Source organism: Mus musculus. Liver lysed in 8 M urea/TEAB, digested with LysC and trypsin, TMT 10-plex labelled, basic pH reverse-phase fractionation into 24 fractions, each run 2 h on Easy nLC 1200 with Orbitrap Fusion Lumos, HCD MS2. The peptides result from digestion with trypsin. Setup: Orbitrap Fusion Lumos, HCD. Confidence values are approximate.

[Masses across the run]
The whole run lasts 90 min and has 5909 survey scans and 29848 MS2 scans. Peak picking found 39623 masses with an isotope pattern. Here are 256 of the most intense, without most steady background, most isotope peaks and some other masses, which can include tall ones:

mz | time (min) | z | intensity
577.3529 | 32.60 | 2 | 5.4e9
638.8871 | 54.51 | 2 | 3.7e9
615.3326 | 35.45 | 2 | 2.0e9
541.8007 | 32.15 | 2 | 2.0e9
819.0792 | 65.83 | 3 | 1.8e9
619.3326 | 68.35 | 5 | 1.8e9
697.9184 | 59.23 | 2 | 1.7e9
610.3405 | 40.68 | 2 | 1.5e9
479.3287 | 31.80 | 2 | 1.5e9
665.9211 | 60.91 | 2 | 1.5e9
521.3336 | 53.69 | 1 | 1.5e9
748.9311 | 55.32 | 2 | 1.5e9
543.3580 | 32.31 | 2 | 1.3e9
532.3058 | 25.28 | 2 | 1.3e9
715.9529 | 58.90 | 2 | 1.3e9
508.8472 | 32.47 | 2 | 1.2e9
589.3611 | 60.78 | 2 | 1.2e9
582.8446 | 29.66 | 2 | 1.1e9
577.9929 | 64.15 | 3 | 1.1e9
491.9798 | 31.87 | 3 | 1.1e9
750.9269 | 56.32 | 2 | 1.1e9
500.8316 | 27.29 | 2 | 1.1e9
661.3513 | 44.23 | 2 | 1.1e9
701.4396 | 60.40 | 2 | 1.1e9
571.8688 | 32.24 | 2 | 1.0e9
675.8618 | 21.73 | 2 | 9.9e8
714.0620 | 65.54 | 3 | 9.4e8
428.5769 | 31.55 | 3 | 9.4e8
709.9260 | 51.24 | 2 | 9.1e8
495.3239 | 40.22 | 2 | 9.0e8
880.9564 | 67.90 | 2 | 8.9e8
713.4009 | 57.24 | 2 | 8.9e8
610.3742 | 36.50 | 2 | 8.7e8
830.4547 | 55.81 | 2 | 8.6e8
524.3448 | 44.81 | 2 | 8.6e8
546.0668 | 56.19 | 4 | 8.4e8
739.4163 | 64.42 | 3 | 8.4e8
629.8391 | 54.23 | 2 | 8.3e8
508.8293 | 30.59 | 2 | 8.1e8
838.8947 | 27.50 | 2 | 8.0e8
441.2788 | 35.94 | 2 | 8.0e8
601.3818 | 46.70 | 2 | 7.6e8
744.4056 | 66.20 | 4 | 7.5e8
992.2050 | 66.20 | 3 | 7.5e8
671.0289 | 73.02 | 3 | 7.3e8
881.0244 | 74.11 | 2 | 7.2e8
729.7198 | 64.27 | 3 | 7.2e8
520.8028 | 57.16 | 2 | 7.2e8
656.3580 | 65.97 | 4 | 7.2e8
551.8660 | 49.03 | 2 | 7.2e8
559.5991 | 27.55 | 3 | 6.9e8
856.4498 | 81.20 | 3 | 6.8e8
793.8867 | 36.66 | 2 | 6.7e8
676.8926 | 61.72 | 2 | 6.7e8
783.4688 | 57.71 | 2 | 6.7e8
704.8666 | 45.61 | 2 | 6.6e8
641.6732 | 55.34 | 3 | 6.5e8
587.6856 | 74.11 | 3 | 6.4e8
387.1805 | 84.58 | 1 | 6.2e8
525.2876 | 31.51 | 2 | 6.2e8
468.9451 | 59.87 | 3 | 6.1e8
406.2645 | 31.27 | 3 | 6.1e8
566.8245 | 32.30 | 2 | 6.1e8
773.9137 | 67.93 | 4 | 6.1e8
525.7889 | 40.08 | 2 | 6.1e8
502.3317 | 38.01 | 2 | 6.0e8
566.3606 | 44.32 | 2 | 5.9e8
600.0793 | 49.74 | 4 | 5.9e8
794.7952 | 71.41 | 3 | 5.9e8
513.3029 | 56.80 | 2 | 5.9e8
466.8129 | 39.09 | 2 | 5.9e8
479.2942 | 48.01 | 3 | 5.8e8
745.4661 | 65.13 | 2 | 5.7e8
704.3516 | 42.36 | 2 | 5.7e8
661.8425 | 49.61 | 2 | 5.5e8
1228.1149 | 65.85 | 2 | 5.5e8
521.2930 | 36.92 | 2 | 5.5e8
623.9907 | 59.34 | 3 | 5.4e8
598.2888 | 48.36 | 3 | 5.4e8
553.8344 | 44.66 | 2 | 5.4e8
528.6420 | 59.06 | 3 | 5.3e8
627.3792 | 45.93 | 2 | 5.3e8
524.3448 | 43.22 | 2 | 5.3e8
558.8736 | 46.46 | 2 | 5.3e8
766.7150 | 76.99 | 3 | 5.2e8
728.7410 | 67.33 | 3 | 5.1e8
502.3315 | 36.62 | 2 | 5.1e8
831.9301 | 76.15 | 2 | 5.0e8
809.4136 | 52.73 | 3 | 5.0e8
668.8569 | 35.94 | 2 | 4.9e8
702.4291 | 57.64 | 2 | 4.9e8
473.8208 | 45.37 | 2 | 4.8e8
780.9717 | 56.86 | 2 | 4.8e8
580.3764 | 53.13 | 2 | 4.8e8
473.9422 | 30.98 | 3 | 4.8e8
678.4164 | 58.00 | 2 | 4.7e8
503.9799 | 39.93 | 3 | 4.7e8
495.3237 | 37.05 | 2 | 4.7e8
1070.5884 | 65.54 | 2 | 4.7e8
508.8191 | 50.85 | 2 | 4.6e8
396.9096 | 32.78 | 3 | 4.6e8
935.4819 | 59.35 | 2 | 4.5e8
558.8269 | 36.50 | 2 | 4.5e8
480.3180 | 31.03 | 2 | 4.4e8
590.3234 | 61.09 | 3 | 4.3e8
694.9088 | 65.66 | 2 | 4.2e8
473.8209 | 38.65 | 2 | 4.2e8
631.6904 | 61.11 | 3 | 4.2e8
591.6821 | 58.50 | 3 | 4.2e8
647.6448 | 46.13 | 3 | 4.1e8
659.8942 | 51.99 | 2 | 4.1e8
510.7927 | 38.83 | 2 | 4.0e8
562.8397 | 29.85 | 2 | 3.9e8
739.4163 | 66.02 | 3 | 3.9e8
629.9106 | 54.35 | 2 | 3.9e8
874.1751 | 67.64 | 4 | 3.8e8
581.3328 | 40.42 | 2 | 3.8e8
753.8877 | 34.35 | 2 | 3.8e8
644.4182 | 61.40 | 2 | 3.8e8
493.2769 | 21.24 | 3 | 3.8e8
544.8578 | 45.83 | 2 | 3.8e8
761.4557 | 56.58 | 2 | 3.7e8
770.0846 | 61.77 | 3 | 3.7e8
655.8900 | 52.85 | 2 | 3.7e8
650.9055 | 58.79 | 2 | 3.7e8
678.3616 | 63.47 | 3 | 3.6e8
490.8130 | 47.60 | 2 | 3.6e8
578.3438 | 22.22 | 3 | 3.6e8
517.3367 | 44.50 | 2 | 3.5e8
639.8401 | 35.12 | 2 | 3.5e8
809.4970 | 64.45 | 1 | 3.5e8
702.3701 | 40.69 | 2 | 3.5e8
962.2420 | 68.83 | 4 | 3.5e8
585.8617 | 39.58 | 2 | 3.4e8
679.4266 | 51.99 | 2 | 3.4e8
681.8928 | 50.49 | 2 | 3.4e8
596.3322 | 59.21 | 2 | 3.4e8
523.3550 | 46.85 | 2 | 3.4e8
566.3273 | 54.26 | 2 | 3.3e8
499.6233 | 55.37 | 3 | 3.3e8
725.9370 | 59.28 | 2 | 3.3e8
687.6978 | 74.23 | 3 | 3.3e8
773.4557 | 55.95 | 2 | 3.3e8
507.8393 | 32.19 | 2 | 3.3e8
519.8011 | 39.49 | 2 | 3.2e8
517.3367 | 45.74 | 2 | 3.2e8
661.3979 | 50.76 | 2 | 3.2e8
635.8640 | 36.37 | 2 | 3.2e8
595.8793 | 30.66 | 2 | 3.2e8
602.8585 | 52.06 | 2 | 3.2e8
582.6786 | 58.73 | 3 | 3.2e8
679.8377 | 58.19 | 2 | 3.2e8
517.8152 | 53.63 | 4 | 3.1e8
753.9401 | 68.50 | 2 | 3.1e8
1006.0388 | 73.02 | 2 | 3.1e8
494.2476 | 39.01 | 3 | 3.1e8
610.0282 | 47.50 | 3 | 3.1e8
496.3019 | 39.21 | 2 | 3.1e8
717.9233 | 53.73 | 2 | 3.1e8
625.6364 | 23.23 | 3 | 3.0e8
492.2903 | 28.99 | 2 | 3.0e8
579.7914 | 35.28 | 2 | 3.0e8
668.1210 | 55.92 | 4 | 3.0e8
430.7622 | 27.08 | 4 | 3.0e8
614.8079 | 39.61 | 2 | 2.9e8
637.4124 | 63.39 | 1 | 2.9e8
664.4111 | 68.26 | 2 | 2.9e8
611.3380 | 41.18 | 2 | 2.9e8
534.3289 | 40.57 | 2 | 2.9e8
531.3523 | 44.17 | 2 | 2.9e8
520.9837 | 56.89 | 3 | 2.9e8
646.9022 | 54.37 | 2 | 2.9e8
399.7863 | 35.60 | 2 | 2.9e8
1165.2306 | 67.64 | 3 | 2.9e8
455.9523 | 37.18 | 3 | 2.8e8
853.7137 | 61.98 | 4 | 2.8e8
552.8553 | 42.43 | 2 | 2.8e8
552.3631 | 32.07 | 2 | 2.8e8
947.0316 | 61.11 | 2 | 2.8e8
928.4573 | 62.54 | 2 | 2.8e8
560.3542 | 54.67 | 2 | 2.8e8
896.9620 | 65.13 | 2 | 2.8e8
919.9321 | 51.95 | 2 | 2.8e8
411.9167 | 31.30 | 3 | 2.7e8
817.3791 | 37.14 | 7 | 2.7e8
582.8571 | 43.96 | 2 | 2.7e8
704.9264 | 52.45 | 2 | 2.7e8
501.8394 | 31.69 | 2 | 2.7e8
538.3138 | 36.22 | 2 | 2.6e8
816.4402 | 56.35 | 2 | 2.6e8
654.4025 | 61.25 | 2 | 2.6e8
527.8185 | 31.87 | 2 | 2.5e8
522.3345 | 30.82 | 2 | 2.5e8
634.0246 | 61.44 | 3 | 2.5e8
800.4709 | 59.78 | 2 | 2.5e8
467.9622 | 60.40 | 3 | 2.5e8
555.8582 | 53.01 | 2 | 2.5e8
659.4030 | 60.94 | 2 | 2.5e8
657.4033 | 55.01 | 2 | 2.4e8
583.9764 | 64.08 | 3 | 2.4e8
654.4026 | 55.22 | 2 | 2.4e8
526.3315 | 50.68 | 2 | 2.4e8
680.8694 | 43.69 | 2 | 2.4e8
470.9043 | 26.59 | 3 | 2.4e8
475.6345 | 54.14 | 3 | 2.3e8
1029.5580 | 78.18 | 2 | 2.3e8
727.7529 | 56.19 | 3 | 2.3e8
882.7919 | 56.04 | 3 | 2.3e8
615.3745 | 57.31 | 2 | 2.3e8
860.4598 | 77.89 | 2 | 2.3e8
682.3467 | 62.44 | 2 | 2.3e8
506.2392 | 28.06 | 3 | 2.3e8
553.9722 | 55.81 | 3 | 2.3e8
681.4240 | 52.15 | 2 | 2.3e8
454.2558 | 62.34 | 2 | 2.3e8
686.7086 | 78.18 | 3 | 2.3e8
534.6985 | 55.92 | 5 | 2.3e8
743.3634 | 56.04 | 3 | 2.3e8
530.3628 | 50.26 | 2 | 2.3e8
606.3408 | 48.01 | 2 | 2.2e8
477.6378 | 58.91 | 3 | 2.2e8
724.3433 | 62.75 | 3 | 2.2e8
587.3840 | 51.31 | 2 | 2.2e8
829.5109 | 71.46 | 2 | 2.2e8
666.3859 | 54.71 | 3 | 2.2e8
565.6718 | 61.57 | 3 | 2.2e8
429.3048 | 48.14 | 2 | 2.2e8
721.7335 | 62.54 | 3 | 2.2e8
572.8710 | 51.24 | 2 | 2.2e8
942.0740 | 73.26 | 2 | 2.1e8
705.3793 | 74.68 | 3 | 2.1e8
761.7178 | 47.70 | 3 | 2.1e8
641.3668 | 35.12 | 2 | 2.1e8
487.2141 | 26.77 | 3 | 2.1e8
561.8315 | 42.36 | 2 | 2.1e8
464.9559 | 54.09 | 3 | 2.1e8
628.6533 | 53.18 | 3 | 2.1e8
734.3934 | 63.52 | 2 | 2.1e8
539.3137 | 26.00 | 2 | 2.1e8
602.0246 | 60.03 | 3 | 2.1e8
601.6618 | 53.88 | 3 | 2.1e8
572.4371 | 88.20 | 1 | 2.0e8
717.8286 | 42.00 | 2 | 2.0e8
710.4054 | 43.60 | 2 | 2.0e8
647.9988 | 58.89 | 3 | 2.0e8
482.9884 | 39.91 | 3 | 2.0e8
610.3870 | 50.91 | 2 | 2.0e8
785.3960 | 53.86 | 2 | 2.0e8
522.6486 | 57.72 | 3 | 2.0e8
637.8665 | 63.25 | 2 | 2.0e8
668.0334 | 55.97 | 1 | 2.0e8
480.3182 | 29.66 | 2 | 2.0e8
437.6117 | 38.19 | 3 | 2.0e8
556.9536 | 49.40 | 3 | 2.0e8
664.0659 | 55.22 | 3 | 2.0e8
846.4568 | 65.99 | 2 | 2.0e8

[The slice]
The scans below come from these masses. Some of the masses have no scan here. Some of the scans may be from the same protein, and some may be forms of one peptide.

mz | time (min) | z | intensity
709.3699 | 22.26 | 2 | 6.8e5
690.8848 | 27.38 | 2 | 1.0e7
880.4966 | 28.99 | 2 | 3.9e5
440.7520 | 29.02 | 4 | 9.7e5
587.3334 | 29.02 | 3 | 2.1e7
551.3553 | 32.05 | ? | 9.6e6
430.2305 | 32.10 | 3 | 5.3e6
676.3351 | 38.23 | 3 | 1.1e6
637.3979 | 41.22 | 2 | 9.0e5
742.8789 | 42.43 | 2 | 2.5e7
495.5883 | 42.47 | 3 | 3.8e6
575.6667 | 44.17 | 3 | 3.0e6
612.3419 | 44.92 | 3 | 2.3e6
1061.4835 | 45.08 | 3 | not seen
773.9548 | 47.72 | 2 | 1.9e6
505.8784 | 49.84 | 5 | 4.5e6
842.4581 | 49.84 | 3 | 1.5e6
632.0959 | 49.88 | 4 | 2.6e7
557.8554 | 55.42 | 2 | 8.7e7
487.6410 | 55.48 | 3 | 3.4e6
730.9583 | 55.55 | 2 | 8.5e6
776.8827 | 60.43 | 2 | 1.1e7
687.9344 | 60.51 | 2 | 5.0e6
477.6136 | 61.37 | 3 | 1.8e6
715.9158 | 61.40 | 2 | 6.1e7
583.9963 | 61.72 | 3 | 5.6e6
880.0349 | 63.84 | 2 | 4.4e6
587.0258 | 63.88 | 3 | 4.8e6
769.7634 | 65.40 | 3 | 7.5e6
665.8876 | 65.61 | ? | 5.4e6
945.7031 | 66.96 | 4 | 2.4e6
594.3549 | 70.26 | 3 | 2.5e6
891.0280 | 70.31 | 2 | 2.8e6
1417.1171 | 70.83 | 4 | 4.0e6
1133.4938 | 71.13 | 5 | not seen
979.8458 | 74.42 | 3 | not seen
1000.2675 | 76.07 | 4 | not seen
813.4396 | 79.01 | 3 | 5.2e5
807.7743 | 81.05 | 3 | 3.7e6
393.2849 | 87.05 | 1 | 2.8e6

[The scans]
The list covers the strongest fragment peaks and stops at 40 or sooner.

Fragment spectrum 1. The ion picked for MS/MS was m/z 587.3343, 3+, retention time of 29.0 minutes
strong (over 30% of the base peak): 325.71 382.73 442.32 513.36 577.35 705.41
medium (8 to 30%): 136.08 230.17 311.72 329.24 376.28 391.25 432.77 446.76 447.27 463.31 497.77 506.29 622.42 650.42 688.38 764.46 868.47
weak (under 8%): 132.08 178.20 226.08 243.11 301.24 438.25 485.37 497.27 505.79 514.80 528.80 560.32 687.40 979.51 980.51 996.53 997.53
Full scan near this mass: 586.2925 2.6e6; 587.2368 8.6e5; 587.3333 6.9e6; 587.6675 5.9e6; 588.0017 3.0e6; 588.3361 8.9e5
Hits:
1. [TMT6plex]-VIAHNQYQNSK[TMT6plex] [almost certain, 99%]
Peak labels: 136.08 (immonium Y); 230.17 (intact tag); 243.11 (int. NQ); 301.24 (a1); 325.71 (b4^2); 329.24 (b1); 376.28 (y1); 382.73 (b5^2); 438.25 (b6-NH3^2); 442.32 (b2); 446.76 (b6^2); 447.27 (b6^2 M+1); 463.31 (y2); 485.37 (a3); 513.36 (b3); 560.32 (y3-NH3); 577.35 (y3); 622.42 (a4); 650.42 (b4); 687.40 (y4-H2O); 688.38 (y4-NH3); 705.41 (y4); 764.46 (b5); 868.47 (y5); 979.51 (y6-NH3); 980.51 (y6-NH3 M+1); 996.53 (y6); 997.53 (y6 M+1)

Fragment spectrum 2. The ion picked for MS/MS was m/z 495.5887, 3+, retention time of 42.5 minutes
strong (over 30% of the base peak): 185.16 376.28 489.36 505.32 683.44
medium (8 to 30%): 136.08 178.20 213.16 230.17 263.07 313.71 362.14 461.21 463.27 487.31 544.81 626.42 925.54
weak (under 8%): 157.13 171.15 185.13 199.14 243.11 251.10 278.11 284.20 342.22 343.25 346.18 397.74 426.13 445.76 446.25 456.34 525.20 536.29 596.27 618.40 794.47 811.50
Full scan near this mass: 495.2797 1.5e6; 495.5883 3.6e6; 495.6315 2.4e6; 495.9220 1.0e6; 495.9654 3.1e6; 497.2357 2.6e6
Hits:
1. VVM[Oxidation]DYENLEK[TMT6plex] [almost certain, 99%]
Peak labels: 136.08 (immonium Y); 171.15 (a2); 199.14 (b2); 230.17 (intact tag); 263.07 (int. M[Oxidation]D); 346.18 (b3); 362.14 (int. VM[Oxidation]D); 376.28 (y1); 426.13 (int. M[Oxidation]DY); 461.21 (b4); 487.31 (y2-H2O); 505.32 (y2); 525.20 (int. VM[Oxidation]DY); 618.40 (y3)

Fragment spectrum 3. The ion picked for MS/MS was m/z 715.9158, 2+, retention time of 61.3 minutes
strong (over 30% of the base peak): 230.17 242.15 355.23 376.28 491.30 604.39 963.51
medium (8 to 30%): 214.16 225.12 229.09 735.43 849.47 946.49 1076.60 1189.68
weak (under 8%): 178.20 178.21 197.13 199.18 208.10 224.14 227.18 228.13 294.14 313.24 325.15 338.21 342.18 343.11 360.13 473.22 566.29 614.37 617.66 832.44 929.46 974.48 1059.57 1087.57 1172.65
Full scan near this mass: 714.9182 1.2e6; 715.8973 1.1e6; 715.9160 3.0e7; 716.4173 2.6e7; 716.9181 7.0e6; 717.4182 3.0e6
Hits:
1. IQLINNMLDK[TMT6plex] [almost certain, 99%]
Peak labels: 199.18 (int. LI-CO); 214.16 (a2); 224.14 (b2-H2O); 225.12 (b2-NH3); 227.18 (int. LI); 228.13 (int. IN); 229.09 (int. NN); 230.17 (intact tag); 242.15 (b2); 338.21 (b3-NH3); 342.18 (int. INN); 355.23 (b3); 360.13 (int. NNM); 376.28 (y1); 473.22 (int. INNM); 491.30 (y2); 604.39 (y3); 735.43 (y4); 832.44 (y5-NH3); 849.47 (y5); 946.49 (y6-NH3); 963.51 (y6); 1059.57 (y7-NH3); 1076.60 (y7); 1172.65 (y8-NH3); 1189.68 (y8)

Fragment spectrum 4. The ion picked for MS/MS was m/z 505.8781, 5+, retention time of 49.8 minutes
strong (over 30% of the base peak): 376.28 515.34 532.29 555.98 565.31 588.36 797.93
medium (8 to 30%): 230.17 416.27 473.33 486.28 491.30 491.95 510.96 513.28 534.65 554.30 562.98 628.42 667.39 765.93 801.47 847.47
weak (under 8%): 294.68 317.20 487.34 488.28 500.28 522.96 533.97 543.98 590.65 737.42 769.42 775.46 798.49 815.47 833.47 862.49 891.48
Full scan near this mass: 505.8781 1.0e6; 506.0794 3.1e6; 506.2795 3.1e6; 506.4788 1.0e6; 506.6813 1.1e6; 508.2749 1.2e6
Hits:
1. [TMT6plex]-SVVLM[Oxidation]SHLGRPDGVPM[Oxidation]PDK[TMT6plex] [almost certain, 99%]
Peak labels: 230.17 (intact tag); 294.68 (y3^2); 317.20 (b1); 376.28 (y1); 416.27 (b2); 487.34 (a3); 491.30 (y2); 500.28 (b7^2); 513.28 (b12^3); 515.34 (b3); 532.29 (b13^3); 565.31 (b14^3); 588.36 (y3); 628.42 (b4); 769.42 (b12^2); 775.46 (b5); 797.93 (b13^2); 798.49 (b6-CH4SO); 847.47 (b14^2); 862.49 (b6)

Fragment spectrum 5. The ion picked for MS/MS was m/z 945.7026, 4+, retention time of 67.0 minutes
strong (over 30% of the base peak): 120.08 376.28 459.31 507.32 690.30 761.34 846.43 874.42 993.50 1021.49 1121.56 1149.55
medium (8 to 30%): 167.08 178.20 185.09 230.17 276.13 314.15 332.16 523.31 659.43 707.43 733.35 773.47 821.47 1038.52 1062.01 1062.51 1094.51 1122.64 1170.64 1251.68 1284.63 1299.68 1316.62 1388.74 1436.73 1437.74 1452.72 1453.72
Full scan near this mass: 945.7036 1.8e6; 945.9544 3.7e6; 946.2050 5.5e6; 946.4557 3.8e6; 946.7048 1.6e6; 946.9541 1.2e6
Hits:
1. FRC[Carbamidomethyl]PEALFQPSFLGM[Oxidation]ESC[Carbamidomethyl]GIHETTFNSIMK[TMT6plex] [highly likely, 85%]
2. another sequence or form [less likely, 15%]
Peak labels: 120.08 (immonium F); 167.08 (int. PS-H2O); 185.09 (int. PS); 230.17 (intact tag); 276.13 (int. FQ); 314.15 (int. PSF-H2O); 332.16 (int. PSF); 376.28 (y1); 507.32 (y2); 690.30 (b5); 707.43 (y4); 733.35 (a6); 761.34 (b6); 821.47 (y5); 846.43 (a7); 874.42 (b7); 993.50 (a8); 1021.49 (b8); 1121.56 (a9); 1149.55 (b9); 1170.64 (y8); 1299.68 (y9); 1436.73 (y10); 1437.74 (y10 M+1)

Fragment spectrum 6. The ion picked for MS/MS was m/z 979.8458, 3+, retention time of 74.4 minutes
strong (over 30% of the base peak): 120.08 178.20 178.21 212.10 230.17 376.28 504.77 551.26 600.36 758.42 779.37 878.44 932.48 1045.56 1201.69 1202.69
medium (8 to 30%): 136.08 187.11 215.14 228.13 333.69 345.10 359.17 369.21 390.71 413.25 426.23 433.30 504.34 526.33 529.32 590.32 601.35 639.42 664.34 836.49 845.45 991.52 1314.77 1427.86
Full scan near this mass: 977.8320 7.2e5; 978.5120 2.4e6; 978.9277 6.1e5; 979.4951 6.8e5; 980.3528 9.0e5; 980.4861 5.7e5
Hits: none found

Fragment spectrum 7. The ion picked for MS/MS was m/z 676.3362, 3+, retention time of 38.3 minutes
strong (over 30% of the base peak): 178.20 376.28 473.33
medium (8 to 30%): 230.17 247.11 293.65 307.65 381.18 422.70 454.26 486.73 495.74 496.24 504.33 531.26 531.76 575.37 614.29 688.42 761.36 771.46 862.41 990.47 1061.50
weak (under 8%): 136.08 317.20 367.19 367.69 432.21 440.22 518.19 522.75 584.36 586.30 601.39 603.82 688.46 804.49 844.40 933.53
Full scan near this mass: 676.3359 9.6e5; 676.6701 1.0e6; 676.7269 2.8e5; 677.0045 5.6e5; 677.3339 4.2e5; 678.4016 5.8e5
Hits:
1. [TMT6plex]-SHC[Carbamidomethyl]FTQAM[Oxidation]MSQPK[TMT6plex] [about even, 55%]
2. [TMT6plex]-SHC[Carbamidomethyl]FTQAMM[Oxidation]SQPK[TMT6plex] [about even, 45%]
Peak labels for the first candidate: 230.17 (intact tag); 307.65 (b3^2); 317.20 (b1); 376.28 (y1); 381.18 (b4^2); 422.70 (b5-H2O^2); 454.26 (b2); 473.33 (y2); 486.73 (b6-H2O^2); 495.74 (b6^2); 496.24 (b6^2 M+1); 531.26 (b7^2); 531.76 (b7^2 M+1); 584.36 (y3-NH3); 586.30 (a3); 601.39 (y3); 614.29 (b3); 688.42 (y4); 761.36 (b4); 844.40 (b5-H2O); 862.41 (b5); 990.47 (b6); 1061.50 (b7)

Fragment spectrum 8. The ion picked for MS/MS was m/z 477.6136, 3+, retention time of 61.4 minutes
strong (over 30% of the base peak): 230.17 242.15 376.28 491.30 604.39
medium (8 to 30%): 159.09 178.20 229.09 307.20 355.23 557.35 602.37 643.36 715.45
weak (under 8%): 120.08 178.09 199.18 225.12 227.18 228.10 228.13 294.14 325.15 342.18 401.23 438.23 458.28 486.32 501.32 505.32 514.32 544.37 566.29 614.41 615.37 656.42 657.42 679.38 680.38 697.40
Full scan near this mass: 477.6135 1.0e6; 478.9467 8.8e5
The same neutral mass as scan 3, at another charge and at about the same time. The peaks in common include scan 3's b2, b3, y1, y2 and y3.
Hits:
1. IQLINNMLDK[TMT6plex] [almost certain, 99%]
Peak labels: 199.18 (int. LI-CO); 225.12 (b2-NH3); 227.18 (int. LI); 228.13 (int. IN); 229.09 (int. NN); 230.17 (intact tag); 242.15 (b2); 342.18 (int. INN); 355.23 (b3); 376.28 (y1); 491.30 (y2); 604.39 (y3); 679.38 (b6-NH3)

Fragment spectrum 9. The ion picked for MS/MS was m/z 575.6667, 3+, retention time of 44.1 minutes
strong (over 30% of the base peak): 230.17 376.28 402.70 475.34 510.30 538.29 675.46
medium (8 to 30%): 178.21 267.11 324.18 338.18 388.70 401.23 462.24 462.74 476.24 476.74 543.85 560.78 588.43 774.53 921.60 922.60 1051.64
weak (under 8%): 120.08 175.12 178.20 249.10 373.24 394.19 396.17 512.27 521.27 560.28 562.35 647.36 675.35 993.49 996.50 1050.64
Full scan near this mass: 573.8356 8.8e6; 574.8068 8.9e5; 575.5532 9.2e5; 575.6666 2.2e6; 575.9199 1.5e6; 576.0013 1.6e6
Hits:
1. [TMT6plex]-GNHHEFVSLVK[TMT6plex] [almost certain, 99%]
Peak labels: 120.08 (immonium F); 230.17 (intact tag); 249.10 (int. HE-H2O); 267.11 (int. HE); 338.18 (b4^2); 373.24 (a2); 376.28 (y1); 394.19 (b5-NH3^2); 401.23 (b2); 402.70 (b5^2); 475.34 (y2); 476.24 (b6^2); 510.30 (a3); 521.27 (b3-NH3); 538.29 (b3); 560.28 (b8-H2O^2); 588.43 (y3); 647.36 (a4); 675.35 (b4); 675.46 (y4); 774.53 (y5); 921.60 (y6); 922.60 (y6 M+1); 1050.64 (y7)

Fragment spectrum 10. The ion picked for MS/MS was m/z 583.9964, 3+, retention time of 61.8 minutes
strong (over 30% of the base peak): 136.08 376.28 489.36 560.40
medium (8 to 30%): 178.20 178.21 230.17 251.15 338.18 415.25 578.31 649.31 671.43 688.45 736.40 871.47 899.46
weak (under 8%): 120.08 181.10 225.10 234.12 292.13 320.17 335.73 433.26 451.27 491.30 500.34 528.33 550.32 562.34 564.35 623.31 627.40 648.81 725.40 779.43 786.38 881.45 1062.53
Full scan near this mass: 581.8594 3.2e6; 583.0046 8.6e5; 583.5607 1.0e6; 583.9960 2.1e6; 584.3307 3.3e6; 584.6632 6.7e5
Hits:
1. LHSLLGDYYQAIK[TMT6plex] [almost certain, 99%]
Peak labels: 136.08 (immonium Y); 225.10 (int. HS); 230.17 (intact tag); 251.15 (b2); 292.13 (int. YQ); 320.17 (b3-H2O); 338.18 (b3); 376.28 (y1); 433.26 (b4-H2O); 451.27 (b4); 489.36 (y2); 560.40 (y3); 564.35 (b5); 671.43 (y4-NH3); 688.45 (y4); 736.40 (b7); 871.47 (a8); 881.45 (b8-H2O); 899.46 (b8); 1062.53 (b9)

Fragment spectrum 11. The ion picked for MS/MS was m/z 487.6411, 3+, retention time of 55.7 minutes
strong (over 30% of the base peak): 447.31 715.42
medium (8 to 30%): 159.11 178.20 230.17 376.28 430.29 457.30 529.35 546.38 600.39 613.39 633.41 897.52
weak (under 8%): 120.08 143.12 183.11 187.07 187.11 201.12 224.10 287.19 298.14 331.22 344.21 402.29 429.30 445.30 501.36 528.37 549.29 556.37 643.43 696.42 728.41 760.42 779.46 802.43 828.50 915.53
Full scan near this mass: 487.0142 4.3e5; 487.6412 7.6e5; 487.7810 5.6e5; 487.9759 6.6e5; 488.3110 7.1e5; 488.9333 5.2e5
Hits:
1. [TMT6plex]-TVVADISVAK[TMT6plex] [almost certain, 99%]
Peak labels: 159.11 (int. SV-CO); 183.11 (int. IS-H2O); 187.07 (int. AD); 187.11 (int. SV); 201.12 (int. IS); 230.17 (intact tag); 331.22 (b1); 376.28 (y1); 402.29 (a2); 429.30 (y2-H2O); 430.29 (b2); 447.31 (y2); 501.36 (a3); 528.37 (y3-H2O); 529.35 (b3); 546.38 (y3); 600.39 (b4); 633.41 (y4); 715.42 (b5); 828.50 (b6); 897.52 (b7-H2O); 915.53 (b7)

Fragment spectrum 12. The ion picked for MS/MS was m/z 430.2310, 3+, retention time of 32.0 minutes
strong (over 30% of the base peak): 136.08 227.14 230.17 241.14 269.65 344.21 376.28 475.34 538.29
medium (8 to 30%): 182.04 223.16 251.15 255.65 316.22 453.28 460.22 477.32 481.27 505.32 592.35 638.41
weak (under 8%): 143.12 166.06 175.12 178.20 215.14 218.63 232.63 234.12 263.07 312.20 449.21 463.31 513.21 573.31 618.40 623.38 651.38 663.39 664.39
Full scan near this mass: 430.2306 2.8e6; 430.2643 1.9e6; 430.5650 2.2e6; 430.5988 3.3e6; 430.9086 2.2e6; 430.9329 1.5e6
Hits:
1. DM[Oxidation]IHIADTK[TMT6plex] [almost certain, 98%]
Peak labels: 230.17 (intact tag); 263.07 (b2); 376.28 (y1); 449.21 (b4-CH4SO); 477.32 (y2); 513.21 (b4); 592.35 (y3); 663.39 (y4)

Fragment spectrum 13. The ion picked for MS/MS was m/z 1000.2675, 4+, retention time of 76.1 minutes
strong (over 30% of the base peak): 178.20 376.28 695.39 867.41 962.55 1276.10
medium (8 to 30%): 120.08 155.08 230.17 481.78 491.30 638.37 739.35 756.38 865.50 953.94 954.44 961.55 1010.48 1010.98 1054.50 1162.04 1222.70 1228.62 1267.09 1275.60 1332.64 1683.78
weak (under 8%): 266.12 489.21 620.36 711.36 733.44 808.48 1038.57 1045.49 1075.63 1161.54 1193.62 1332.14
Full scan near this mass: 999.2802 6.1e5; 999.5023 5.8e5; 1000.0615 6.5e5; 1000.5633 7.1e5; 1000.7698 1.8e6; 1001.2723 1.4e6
Hits:
1. TSWNIHQPGEGDVREEALSTGGLDLIFLPGLGFDK[TMT6plex] [almost certain, 99%]
Peak labels: 120.08 (immonium F); 155.08 (int. PG); 230.17 (intact tag); 266.12 (int. HQ); 376.28 (y1); 481.78 (y7^2); 489.21 (b4); 491.30 (y2); 620.36 (y3-H2O); 638.37 (y3); 695.39 (y4); 711.36 (a6); 739.35 (b6); 808.48 (y5); 865.50 (y6); 867.41 (b7); 953.94 (b17^2); 954.44 (b17^2 M+1); 962.55 (y7); 1010.48 (b18^2); 1010.98 (b18^2 M+1); 1045.49 (b19-NH3^2); 1075.63 (y8); 1161.54 (b22^2); 1222.70 (y9); 1267.09 (b24-NH3^2); 1275.60 (b24^2); 1276.10 (b24^2 M+1); 1332.14 (b25^2); 1332.64 (b25^2 M+1)

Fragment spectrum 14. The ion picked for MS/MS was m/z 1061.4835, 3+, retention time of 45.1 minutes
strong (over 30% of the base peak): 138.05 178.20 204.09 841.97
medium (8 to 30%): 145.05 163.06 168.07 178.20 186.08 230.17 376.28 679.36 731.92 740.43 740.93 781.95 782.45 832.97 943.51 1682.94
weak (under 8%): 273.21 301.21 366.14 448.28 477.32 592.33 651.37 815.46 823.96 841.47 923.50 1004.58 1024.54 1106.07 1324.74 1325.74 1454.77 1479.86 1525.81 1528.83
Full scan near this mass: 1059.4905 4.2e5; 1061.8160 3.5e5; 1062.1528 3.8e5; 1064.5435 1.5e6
Hits:
1. [TMT6plex]-AFSGSPN[Glycan:HexNAc2Hex8]LTK[TMT6plex] [highly likely, 90%]
Peak labels: 138.05 (ox HexNAc fragment); 168.07 (ox HexNAc-2H2O); 186.08 (ox HexNAc-H2O); 204.09 (ox HexNAc); 230.17 (intact tag); 273.21 (a1); 301.21 (b1); 366.14 (ox HexHexNAc); 376.28 (y1); 448.28 (b2); 477.32 (y2); 592.33 (b4); 651.37 (a5); 679.36 (b5); 740.43 (Y0^2); 740.93 (Y0^2 M+1); 841.97 (Y1^2); 943.51 (Y2^2); 1024.54 (Y3^2); 1479.86 (Y0); 1682.94 (Y1)

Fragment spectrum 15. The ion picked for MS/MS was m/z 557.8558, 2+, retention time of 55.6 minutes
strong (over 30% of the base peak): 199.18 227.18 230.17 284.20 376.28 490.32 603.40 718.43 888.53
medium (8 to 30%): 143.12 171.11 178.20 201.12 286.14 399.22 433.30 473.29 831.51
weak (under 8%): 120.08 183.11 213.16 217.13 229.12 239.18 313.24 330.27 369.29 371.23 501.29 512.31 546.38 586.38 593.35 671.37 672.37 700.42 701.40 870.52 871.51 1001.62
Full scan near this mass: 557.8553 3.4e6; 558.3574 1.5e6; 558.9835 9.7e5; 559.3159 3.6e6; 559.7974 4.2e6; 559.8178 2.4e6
Hits:
1. IIGIDINK[TMT6plex] [almost certain, 99%]
Peak labels: 143.12 (int. IG-CO); 171.11 (int. IG); 199.18 (a2); 201.12 (int. ID-CO); 227.18 (b2); 229.12 (int. ID); 230.17 (intact tag); 284.20 (b3); 286.14 (int. GID); 376.28 (y1); 399.22 (int. IGID); 473.29 (y2-NH3); 490.32 (y2); 512.31 (b5); 586.38 (y3-NH3); 603.40 (y3); 700.42 (y4-H2O); 701.40 (y4-NH3); 718.43 (y4); 831.51 (y5); 870.52 (y6-H2O); 871.51 (y6-NH3); 888.53 (y6); 1001.62 (y7)

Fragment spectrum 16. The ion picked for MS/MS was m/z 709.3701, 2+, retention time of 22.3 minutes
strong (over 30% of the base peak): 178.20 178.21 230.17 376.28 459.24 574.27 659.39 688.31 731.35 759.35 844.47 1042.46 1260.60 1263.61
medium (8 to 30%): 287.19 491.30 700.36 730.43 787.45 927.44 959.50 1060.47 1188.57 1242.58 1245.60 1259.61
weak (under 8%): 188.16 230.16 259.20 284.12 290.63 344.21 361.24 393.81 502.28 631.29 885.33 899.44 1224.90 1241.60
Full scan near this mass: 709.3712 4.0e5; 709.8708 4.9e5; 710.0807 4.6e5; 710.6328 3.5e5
Hits:
1. [TMT6plex]-GGDDGGAPADK[TMT6plex] [almost certain, 99%]
Peak labels: 230.17 (intact tag); 259.20 (a1); 284.12 (int. PAD); 287.19 (b1); 344.21 (b2); 376.28 (y1); 459.24 (b3); 491.30 (y2); 574.27 (b4); 631.29 (b5); 659.39 (y4); 688.31 (b6); 700.36 (p-H2O^2); 730.43 (y5); 731.35 (a7); 759.35 (b7); 787.45 (y6); 844.47 (y7); 899.44 (a9); 927.44 (b9); 959.50 (y8); 1042.46 (b10)

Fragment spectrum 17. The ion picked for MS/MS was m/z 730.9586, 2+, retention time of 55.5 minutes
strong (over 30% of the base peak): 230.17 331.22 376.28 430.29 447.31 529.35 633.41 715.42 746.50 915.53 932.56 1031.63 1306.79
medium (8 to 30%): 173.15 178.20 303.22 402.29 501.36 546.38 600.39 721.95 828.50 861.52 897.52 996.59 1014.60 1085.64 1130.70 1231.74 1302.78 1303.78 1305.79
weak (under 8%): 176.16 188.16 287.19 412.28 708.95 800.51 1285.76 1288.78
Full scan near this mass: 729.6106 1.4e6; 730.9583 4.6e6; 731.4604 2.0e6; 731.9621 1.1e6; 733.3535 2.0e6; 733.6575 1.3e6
Same neutral mass as scan 11, at another charge and at about the same time. The peaks in common include that scan's b4, b5, b6, b7, y1, y2, y3 and y4.
Hits:
1. [TMT6plex]-TVVADISVAK[TMT6plex] [almost certain, 99%]
Peak labels: 230.17 (intact tag); 303.22 (a1); 331.22 (b1); 376.28 (y1); 402.29 (a2); 412.28 (b2-H2O); 430.29 (b2); 447.31 (y2); 501.36 (a3); 529.35 (b3); 546.38 (y3); 600.39 (b4); 633.41 (y4); 715.42 (b5); 721.95 (p-H2O^2); 746.50 (y5); 800.51 (a6); 828.50 (b6); 861.52 (y6); 897.52 (b7-H2O); 915.53 (b7); 932.56 (y7); 996.59 (b8-H2O); 1014.60 (b8); 1031.63 (y8); 1085.64 (b9); 1130.70 (y9)

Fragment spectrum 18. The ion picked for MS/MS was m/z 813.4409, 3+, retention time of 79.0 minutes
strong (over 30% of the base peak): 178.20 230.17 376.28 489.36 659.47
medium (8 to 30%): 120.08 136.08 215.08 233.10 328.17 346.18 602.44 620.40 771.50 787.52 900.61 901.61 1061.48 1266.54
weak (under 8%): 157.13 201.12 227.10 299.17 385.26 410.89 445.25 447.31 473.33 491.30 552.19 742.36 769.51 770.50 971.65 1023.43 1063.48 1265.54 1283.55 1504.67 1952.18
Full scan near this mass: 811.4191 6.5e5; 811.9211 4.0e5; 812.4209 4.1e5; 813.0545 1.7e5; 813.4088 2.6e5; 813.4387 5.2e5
Hits:
1. MTLVASEDYGDTLAAIQGLLK[TMT6plex] [almost certain, 99%]
Peak labels: 136.08 (immonium Y); 215.08 (b2-H2O); 230.17 (intact tag); 233.10 (b2); 299.17 (int. IQG); 328.17 (b3-H2O); 346.18 (b3); 376.28 (y1); 445.25 (b4); 489.36 (y2); 602.44 (y3); 620.40 (y10-NH3^2); 659.47 (y4); 770.50 (y5-NH3); 787.52 (y5); 900.61 (y6); 901.61 (y6 M+1); 971.65 (y7); 1265.54 (b12-H2O); 1266.54 (b12-H2O M+1); 1283.55 (b12)

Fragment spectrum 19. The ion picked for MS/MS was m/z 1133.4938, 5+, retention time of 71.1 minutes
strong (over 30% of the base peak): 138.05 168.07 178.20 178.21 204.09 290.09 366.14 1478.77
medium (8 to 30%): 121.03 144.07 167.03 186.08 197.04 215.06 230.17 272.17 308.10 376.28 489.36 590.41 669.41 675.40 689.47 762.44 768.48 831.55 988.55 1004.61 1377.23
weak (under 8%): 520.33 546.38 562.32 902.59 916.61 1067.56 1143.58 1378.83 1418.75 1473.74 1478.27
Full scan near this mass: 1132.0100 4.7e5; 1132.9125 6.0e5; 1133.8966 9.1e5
Hits: no peptide assigned

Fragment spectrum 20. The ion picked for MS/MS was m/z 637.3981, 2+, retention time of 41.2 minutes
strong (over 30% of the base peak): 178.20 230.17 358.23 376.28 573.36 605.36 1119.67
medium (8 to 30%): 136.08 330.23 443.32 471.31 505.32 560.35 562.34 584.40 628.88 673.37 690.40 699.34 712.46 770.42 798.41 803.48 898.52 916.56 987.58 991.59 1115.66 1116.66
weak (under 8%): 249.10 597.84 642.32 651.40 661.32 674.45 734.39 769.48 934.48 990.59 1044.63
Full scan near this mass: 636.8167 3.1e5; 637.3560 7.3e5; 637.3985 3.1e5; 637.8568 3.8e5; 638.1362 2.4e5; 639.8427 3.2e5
Hits:
1. [TMT6plex]-QILQGEK[TMT6plex] [almost certain, 99%]
Peak labels: 230.17 (intact tag); 330.23 (a1); 358.23 (b1); 376.28 (y1); 443.32 (a2); 471.31 (b2); 505.32 (y2); 562.34 (y3); 584.40 (b3); 628.88 (p-NH3^2); 673.37 (y4-NH3); 690.40 (y4); 712.46 (b4); 769.48 (b5); 803.48 (y5); 898.52 (b6); 916.56 (y6)

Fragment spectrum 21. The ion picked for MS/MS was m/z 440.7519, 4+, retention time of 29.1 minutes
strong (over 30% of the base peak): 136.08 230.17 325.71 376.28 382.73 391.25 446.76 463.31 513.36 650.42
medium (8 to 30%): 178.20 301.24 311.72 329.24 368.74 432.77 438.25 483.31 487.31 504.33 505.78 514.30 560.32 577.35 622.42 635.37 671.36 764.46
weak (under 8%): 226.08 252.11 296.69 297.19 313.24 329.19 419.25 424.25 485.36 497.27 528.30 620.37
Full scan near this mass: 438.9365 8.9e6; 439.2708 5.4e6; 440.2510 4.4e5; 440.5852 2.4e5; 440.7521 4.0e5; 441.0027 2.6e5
Same neutral mass as scan 1, at another charge and at about the same time. Shared peaks include that scan's b4, b4^2, b5, b5^2, b6^2, y1, y2 and y3.
Hits:
1. [TMT6plex]-VIAHNQYQNSK[TMT6plex] [almost certain, 99%]
Peak labels: 136.08 (immonium Y); 230.17 (intact tag); 252.11 (int. HN); 301.24 (a1); 325.71 (b4^2); 329.24 (b1); 376.28 (y1); 382.73 (b5^2); 438.25 (b6-NH3^2); 446.76 (b6^2); 463.31 (y2); 485.36 (a3); 513.36 (b3); 528.30 (b7^2); 560.32 (y3-NH3); 577.35 (y3); 622.42 (a4); 650.42 (b4); 764.46 (b5)

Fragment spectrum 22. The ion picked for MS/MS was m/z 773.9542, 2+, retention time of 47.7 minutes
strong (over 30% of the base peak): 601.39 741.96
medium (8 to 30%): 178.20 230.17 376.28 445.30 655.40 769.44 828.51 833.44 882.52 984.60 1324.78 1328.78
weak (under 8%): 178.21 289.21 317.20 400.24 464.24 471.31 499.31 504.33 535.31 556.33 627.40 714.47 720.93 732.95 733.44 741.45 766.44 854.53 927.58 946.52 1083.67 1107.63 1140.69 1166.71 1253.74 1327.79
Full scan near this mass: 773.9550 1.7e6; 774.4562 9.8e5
Hits:
1. [TMT6plex]-SM[Oxidation]VGVNLPQK[TMT6plex] [almost certain, 99%]
Peak labels: 230.17 (intact tag); 289.21 (a1); 317.20 (b1); 376.28 (y1); 400.24 (b2-CH4SO); 464.24 (b2); 499.31 (b3-CH4SO); 504.33 (y2); 535.31 (a3); 556.33 (b4-CH4SO); 601.39 (y3); 655.40 (b5-CH4SO); 714.47 (y4); 741.96 (p-CH4SO^2); 769.44 (b6-CH4SO); 828.51 (y5); 833.44 (b6); 882.52 (b7-CH4SO); 927.58 (y6); 946.52 (b7); 984.60 (y7); 1083.67 (y8); 1107.63 (b9-CH4SO); 1166.71 (y9-CH4SO)

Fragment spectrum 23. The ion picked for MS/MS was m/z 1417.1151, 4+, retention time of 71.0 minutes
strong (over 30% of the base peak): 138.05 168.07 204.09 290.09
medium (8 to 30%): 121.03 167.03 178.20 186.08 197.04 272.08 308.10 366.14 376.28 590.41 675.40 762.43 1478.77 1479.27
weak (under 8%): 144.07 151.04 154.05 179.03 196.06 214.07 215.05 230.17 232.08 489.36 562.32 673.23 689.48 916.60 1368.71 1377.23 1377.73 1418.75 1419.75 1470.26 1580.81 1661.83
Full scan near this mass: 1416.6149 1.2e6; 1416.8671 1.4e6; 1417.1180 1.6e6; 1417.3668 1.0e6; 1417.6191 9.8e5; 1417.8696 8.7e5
Hits:
1. [TMT6plex]-AFNISPNDTSSGSC[Carbamidomethyl]GINLVTLK[TMT6plex] with an N-glycan of about 2910 Da, composition not settled, taking the precursor as the M+2 isotope peak [highly likely, 90%]
Peak labels: 138.05 (ox HexNAc fragment); 144.07 (ox HexNAc fragment); 168.07 (ox HexNAc-2H2O); 186.08 (ox HexNAc-H2O); 204.09 (ox HexNAc); 230.17 (intact tag); 290.09 (ox NeuGc-H2O); 308.10 (ox NeuGc); 366.14 (ox HexHexNAc); 376.28 (y1); 489.36 (y2); 562.32 (b3); 590.41 (y3); 675.40 (b4); 689.48 (y4); 762.43 (b5); 916.60 (y6); 1377.23 (Y0^2); 1377.73 (Y0^2 M+1); 1478.77 (Y1^2); 1479.27 (Y1^2 M+1)

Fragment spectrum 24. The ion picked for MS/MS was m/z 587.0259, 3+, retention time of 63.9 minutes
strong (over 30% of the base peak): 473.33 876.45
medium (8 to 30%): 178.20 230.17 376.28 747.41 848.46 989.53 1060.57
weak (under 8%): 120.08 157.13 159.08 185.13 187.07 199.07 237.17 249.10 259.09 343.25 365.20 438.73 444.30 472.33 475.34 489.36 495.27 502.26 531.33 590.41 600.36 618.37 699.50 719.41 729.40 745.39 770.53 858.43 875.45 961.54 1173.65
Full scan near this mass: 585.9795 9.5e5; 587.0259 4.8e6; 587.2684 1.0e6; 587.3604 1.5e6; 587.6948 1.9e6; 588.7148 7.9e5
Hits:
1. [TMT6plex]-LTSSEEIALLPK[TMT6plex] [almost certain, 99%]
Peak labels: 157.13 (int. IA-CO); 185.13 (int. IA); 230.17 (intact tag); 237.17 (y2^2); 259.09 (int. EE); 343.25 (b1); 376.28 (y1); 444.30 (b2); 473.33 (y2); 531.33 (b3); 600.36 (b4-H2O); 618.37 (b4); 699.50 (y4); 719.41 (a5); 729.40 (b5-H2O); 747.41 (b5); 770.53 (y5); 848.46 (a6); 858.43 (b6-H2O); 876.45 (b6); 961.54 (a7); 989.53 (b7); 1060.57 (b8); 1173.65 (b9)

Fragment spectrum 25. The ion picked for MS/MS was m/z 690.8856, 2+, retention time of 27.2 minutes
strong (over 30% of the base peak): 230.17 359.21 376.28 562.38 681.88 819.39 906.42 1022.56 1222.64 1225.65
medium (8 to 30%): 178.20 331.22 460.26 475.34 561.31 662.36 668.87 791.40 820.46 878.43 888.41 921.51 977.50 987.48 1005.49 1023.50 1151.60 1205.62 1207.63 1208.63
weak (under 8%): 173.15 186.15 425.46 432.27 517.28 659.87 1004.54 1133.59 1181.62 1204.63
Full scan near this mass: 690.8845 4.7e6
Hits:
1. [TMT6plex]-ETTEESVK[TMT6plex] [almost certain, 99%]
Peak labels: 230.17 (intact tag); 331.22 (a1); 359.21 (b1); 376.28 (y1); 432.27 (a2); 460.26 (b2); 475.34 (y2); 561.31 (b3); 562.38 (y3); 681.88 (p-H2O^2); 791.40 (a5); 819.39 (b5); 820.46 (y5); 878.43 (a6); 888.41 (b6-H2O); 906.42 (b6); 921.51 (y6); 977.50 (a7); 987.48 (b7-H2O); 1004.54 (y7-H2O); 1005.49 (b7); 1022.56 (y7)

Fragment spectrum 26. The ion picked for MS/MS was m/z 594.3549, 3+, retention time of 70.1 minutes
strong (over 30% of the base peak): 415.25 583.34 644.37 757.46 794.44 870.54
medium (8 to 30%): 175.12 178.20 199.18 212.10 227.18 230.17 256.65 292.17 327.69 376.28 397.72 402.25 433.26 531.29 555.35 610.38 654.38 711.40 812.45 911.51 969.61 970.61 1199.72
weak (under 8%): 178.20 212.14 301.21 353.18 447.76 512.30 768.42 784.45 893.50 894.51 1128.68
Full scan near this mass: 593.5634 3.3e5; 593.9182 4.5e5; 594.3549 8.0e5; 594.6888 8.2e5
Hits:
1. [TMT6plex]-ANPAAGTVILLENLR [almost certain, 99%]
Peak labels: 175.12 (y1); 199.18 (int. IL-CO); 212.10 (int. NP); 227.18 (int. IL); 230.17 (intact tag); 301.21 (b1); 402.25 (y3); 415.25 (b2); 512.30 (b3); 531.29 (y4); 555.35 (a4); 583.34 (b4); 644.37 (y5); 654.38 (b5); 711.40 (b6); 757.46 (y6); 784.45 (a7); 794.44 (b7-H2O); 812.45 (b7); 870.54 (y7); 893.50 (b8-H2O); 911.51 (b8); 969.61 (y8)

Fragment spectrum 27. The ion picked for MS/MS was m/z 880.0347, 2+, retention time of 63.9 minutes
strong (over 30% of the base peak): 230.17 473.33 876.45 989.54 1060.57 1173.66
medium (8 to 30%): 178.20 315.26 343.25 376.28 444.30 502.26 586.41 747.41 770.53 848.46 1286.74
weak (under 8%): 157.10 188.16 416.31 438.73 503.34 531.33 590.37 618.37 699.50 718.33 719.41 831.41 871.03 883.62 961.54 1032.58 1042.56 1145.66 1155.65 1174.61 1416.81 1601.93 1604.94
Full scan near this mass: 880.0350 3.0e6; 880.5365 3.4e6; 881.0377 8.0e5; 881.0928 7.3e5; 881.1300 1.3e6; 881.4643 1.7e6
Same neutral mass as scan 24, in a different charge state and at about the same time. Shared peaks include that scan's b6, b7, b8, b9, y1, y2, y4 and y5.
Hits:
1. [TMT6plex]-LTSSEEIALLPK[TMT6plex] [almost certain, 99%]
Peak labels: 230.17 (intact tag); 315.26 (a1); 343.25 (b1); 376.28 (y1); 416.31 (a2); 444.30 (b2); 473.33 (y2); 503.34 (a3); 531.33 (b3); 586.41 (y3); 590.37 (a4); 618.37 (b4); 699.50 (y4); 719.41 (a5); 747.41 (b5); 770.53 (y5); 848.46 (a6); 871.03 (p-H2O^2); 876.45 (b6); 883.62 (y6); 961.54 (a7); 989.54 (b7); 1032.58 (a8); 1042.56 (b8-H2O); 1060.57 (b8); 1145.66 (a9); 1155.65 (b9-H2O); 1173.66 (b9); 1286.74 (b10); 1416.81 (y11)

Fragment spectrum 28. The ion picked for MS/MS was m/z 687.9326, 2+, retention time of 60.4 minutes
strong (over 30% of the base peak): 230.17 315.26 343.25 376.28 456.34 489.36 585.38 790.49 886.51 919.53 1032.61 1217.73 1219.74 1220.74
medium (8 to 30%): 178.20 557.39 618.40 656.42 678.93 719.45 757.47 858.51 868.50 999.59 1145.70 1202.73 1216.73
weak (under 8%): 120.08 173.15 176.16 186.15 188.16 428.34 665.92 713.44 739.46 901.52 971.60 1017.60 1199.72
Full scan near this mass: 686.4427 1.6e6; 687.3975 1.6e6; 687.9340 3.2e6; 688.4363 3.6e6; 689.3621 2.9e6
Hits:
1. [TMT6plex]-LLEATELK[TMT6plex] [almost certain, 99%]
Peak labels: 230.17 (intact tag); 315.26 (a1); 343.25 (b1); 376.28 (y1); 428.34 (a2); 456.34 (b2); 489.36 (y2); 557.39 (a3); 585.38 (b3); 618.40 (y3); 656.42 (b4); 678.93 (p-H2O^2); 719.45 (y4); 739.46 (b5-H2O); 757.47 (b5); 790.49 (y5); 858.51 (a6); 868.50 (b6-H2O); 886.51 (b6); 901.52 (y6-H2O); 919.53 (y6); 971.60 (a7); 999.59 (b7); 1032.61 (y7)

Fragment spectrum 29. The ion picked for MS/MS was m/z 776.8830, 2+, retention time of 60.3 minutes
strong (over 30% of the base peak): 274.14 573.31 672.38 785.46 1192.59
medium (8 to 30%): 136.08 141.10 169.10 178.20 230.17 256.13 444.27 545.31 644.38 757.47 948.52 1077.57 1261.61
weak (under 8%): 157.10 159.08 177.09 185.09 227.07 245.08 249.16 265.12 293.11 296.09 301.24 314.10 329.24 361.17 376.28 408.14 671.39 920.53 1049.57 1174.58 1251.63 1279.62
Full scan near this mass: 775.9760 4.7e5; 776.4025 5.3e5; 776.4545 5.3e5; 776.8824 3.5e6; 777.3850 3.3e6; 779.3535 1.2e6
Hits:
1. [TMT6plex]-VDEVLYEDSPAS [almost certain, 99%]
Peak labels: 136.08 (immonium Y); 141.10 (int. PA-CO); 157.10 (int. SP-CO); 159.08 (y2-H2O); 169.10 (int. PA); 177.09 (y2); 185.09 (int. SP); 227.07 (int. DE-H2O); 230.17 (intact tag); 245.08 (int. DE); 256.13 (y3-H2O); 265.12 (int. YE-CO); 274.14 (y3); 293.11 (int. YE); 301.24 (a1); 329.24 (b1); 361.17 (y4); 408.14 (int. YED); 444.27 (b2); 545.31 (a3); 573.31 (b3); 644.38 (a4); 672.38 (b4); 757.47 (a5); 785.46 (b5); 920.53 (a6); 948.52 (b6); 1049.57 (a7); 1077.57 (b7); 1174.58 (b8-H2O); 1192.59 (b8); 1251.63 (a9); 1261.61 (b9-H2O); 1279.62 (b9)

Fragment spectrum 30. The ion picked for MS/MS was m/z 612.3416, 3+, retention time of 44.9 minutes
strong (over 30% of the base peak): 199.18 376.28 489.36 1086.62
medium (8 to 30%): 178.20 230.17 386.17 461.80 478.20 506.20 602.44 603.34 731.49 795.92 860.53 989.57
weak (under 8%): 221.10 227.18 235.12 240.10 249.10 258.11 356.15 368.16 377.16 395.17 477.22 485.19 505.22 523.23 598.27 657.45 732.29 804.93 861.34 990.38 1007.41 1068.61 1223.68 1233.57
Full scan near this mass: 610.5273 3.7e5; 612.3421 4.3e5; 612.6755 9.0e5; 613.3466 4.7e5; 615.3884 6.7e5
Hits:
1. LIQEQHPEEELIK[TMT6plex] [almost certain, 99%]
Peak labels: 199.18 (a2); 227.18 (b2); 230.17 (intact tag); 235.12 (int. HP); 240.10 (int. QE-H2O); 258.11 (int. QE); 356.15 (int. PEE); 368.16 (int. QEQ-H2O); 376.28 (y1); 377.16 (int. EQH-H2O); 386.17 (int. QEQ); 395.17 (int. EQH); 485.19 (int. PEEE); 489.36 (y2); 523.23 (int. QEQH); 598.27 (int. PEEEL); 602.44 (y3); 603.34 (y8-H2O^2); 731.49 (y4); 795.92 (y11-H2O^2); 804.93 (y11^2); 860.53 (y5); 989.57 (y6); 1068.61 (y7-H2O); 1086.62 (y7); 1223.68 (y8); 1233.57 (b10)

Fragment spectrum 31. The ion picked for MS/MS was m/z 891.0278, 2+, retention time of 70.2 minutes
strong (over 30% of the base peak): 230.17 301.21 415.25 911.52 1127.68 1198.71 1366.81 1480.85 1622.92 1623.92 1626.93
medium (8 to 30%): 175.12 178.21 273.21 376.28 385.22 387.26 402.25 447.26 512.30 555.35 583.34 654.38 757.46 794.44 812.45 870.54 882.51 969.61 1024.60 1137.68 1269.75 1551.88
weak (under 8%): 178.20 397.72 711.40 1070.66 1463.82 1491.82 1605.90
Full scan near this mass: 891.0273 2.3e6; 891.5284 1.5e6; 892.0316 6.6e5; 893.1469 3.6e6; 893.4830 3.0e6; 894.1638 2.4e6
The same neutral mass as scan 26, in a different charge state and at about the same time. The peaks in common include scan 26's b6, b7, b8, y1, y3, y6, y7 and y8.
Hits:
1. [TMT6plex]-ANPAAGTVILLENLR [almost certain, 99%]
Peak labels: 175.12 (y1); 230.17 (intact tag); 273.21 (a1); 301.21 (b1); 385.22 (y3-NH3); 387.26 (a2); 402.25 (y3); 415.25 (b2); 512.30 (b3); 555.35 (a4); 583.34 (b4); 654.38 (b5); 711.40 (b6); 757.46 (y6); 794.44 (b7-H2O); 812.45 (b7); 870.54 (y7); 882.51 (p-NH3^2); 911.52 (b8); 969.61 (y8); 1024.60 (b9); 1070.66 (y9); 1127.68 (y10); 1137.68 (b10); 1198.71 (y11); 1269.75 (y12); 1366.81 (y13); 1463.82 (y14-NH3); 1480.85 (y14)

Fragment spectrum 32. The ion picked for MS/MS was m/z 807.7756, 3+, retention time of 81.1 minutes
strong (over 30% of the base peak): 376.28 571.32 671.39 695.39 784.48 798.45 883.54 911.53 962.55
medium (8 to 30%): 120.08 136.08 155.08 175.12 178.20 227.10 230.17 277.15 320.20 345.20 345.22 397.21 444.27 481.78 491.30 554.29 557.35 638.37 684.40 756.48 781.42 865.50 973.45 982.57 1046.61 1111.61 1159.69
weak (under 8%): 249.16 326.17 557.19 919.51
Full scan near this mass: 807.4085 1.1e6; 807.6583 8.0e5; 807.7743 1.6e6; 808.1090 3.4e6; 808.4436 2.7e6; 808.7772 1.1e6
Relative to scan 13, this peptide measures about 1576.74 Da lighter. The peaks in common include scan 13's y1, y2, y3, y4, y6, y7 and y7^2.
Hits:
1. EEALSTGGLDLIFLPGLGFDK[TMT6plex] [highly likely, 90%]
Peak labels: 120.08 (immonium F); 230.17 (intact tag); 376.28 (y1); 481.78 (y7^2); 491.30 (y2); 638.37 (y3); 695.39 (y4); 865.50 (y6); 962.55 (y7); 973.45 (b10); 1046.61 (y18^2)

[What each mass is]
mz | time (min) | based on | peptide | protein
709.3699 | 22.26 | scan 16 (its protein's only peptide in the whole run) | [TMT6plex]-GGDDGGAPADK[TMT6plex] | Wdr81 (rests on one peptide)
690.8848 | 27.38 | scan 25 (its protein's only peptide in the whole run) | [TMT6plex]-ETTEESVK[TMT6plex] | Gda (rests on one peptide)
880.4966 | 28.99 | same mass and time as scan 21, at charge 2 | [TMT6plex]-VIAHNQYQNSK[TMT6plex] | Mthfs
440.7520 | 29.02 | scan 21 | [TMT6plex]-VIAHNQYQNSK[TMT6plex] | Mthfs
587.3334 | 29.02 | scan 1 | [TMT6plex]-VIAHNQYQNSK[TMT6plex] | Mthfs
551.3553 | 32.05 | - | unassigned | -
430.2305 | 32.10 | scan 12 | DM[Oxidation]IHIADTK[TMT6plex] | Eif3l
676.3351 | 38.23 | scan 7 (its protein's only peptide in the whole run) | [TMT6plex]-SHC[Carbamidomethyl]FTQAM[Oxidation]MSQPK[TMT6plex] (site uncertain) | Pemt (rests on one peptide)
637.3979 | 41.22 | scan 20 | [TMT6plex]-QILQGEK[TMT6plex] | Stat6
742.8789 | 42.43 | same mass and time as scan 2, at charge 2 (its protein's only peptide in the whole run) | VVM[Oxidation]DYENLEK[TMT6plex] | Pnp (rests on one peptide)
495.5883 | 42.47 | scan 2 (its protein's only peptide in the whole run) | VVM[Oxidation]DYENLEK[TMT6plex] | Pnp (rests on one peptide)
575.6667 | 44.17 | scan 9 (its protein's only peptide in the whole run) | [TMT6plex]-GNHHEFVSLVK[TMT6plex] | Vps26b (rests on one peptide)
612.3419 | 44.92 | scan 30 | LIQEQHPEEELIK[TMT6plex] | Sptan1
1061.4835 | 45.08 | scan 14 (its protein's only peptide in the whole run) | [TMT6plex]-AFSGSPN[Glycan:HexNAc2Hex8]LTK[TMT6plex] | Cpn2 (rests on one peptide)
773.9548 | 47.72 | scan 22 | [TMT6plex]-SM[Oxidation]VGVNLPQK[TMT6plex] | Pgk1
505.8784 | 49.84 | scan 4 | [TMT6plex]-SVVLM[Oxidation]SHLGRPDGVPM[Oxidation]PDK[TMT6plex] | Pgk1
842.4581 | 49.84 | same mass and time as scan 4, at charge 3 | [TMT6plex]-SVVLM[Oxidation]SHLGRPDGVPM[Oxidation]PDK[TMT6plex] | Pgk1
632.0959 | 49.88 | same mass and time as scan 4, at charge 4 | [TMT6plex]-SVVLM[Oxidation]SHLGRPDGVPM[Oxidation]PDK[TMT6plex] | Pgk1
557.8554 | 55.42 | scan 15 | IIGIDINK[TMT6plex] | Adh5 (or a close relative)
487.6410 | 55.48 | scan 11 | [TMT6plex]-TVVADISVAK[TMT6plex] | Adh5
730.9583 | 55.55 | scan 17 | [TMT6plex]-TVVADISVAK[TMT6plex] | Adh5
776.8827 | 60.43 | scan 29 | [TMT6plex]-VDEVLYEDSPAS | Mthfs
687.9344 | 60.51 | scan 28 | [TMT6plex]-LLEATELK[TMT6plex] | Sptan1
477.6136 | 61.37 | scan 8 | IQLINNMLDK[TMT6plex] | Pgk1
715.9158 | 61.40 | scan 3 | IQLINNMLDK[TMT6plex] | Pgk1
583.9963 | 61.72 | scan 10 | LHSLLGDYYQAIK[TMT6plex] | Eif3l
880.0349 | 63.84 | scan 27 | [TMT6plex]-LTSSEEIALLPK[TMT6plex] | Mthfs
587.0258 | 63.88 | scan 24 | [TMT6plex]-LTSSEEIALLPK[TMT6plex] | Mthfs
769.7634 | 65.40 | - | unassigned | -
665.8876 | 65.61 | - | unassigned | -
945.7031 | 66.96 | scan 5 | FRC[Carbamidomethyl]PEALFQPSFLGM[Oxidation]ESC[Carbamidomethyl]GIHETTFNSIMK[TMT6plex] | Actb (or a close relative)
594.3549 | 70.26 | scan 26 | [TMT6plex]-ANPAAGTVILLENLR | Pgk1
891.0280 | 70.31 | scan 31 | [TMT6plex]-ANPAAGTVILLENLR | Pgk1
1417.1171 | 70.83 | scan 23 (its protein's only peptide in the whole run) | [TMT6plex]-AFNISPNDTSSGSC[Carbamidomethyl]GINLVTLK[TMT6plex] plus an N-glycan near 2910 Da; its composition is open, taking the precursor as the M+2 isotope peak | Lamp1 (rests on one peptide)
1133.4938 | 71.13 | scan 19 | unassigned | -
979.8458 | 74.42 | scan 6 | unassigned | -
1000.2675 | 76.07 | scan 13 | TSWNIHQPGEGDVREEALSTGGLDLIFLPGLGFDK[TMT6plex] | Mthfs
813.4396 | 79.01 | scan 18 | MTLVASEDYGDTLAAIQGLLK[TMT6plex] | Sptan1
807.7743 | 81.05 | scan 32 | EEALSTGGLDLIFLPGLGFDK[TMT6plex] | Mthfs
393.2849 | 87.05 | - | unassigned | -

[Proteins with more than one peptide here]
- Scans 1, 13, 21, 24, 27, 29 and 32: 5 peptides of 5-formyltetrahydrofolate cyclo-ligase (Mthfs, Q9D110). These scans cover residues 40-50, 95-141 and 192-203 of its 203 residues.
- Scans 3, 4, 8, 22, 26 and 31: 4 peptides of Phosphoglycerate kinase 1 (Pgk1, P09411). These scans cover residues 57-75, 109-123, 175-184 and 221-230 of its 417 residues.
- Scans 10 and 12: 2 peptides of Eukaryotic translation initiation factor 3 subunit L (Eif3l, Q8QZY1). These scans cover residues 280-292 and 526-534 of its 564 residues.
- Scans 11, 15 and 17: 2 peptides of Alcohol dehydrogenase class-3 (Adh5, P28474). These scans cover residues 150-159 and 219-226 of its 374 residues. 1 of the peptides could also come from a close relative.
- Scans 18, 28 and 30: 3 peptides of Spectrin alpha chain, non-erythrocytic 1 (Sptan1, P16546). These scans cover residues 215-227, 663-670 and 1890-1910 of its 2472 residues.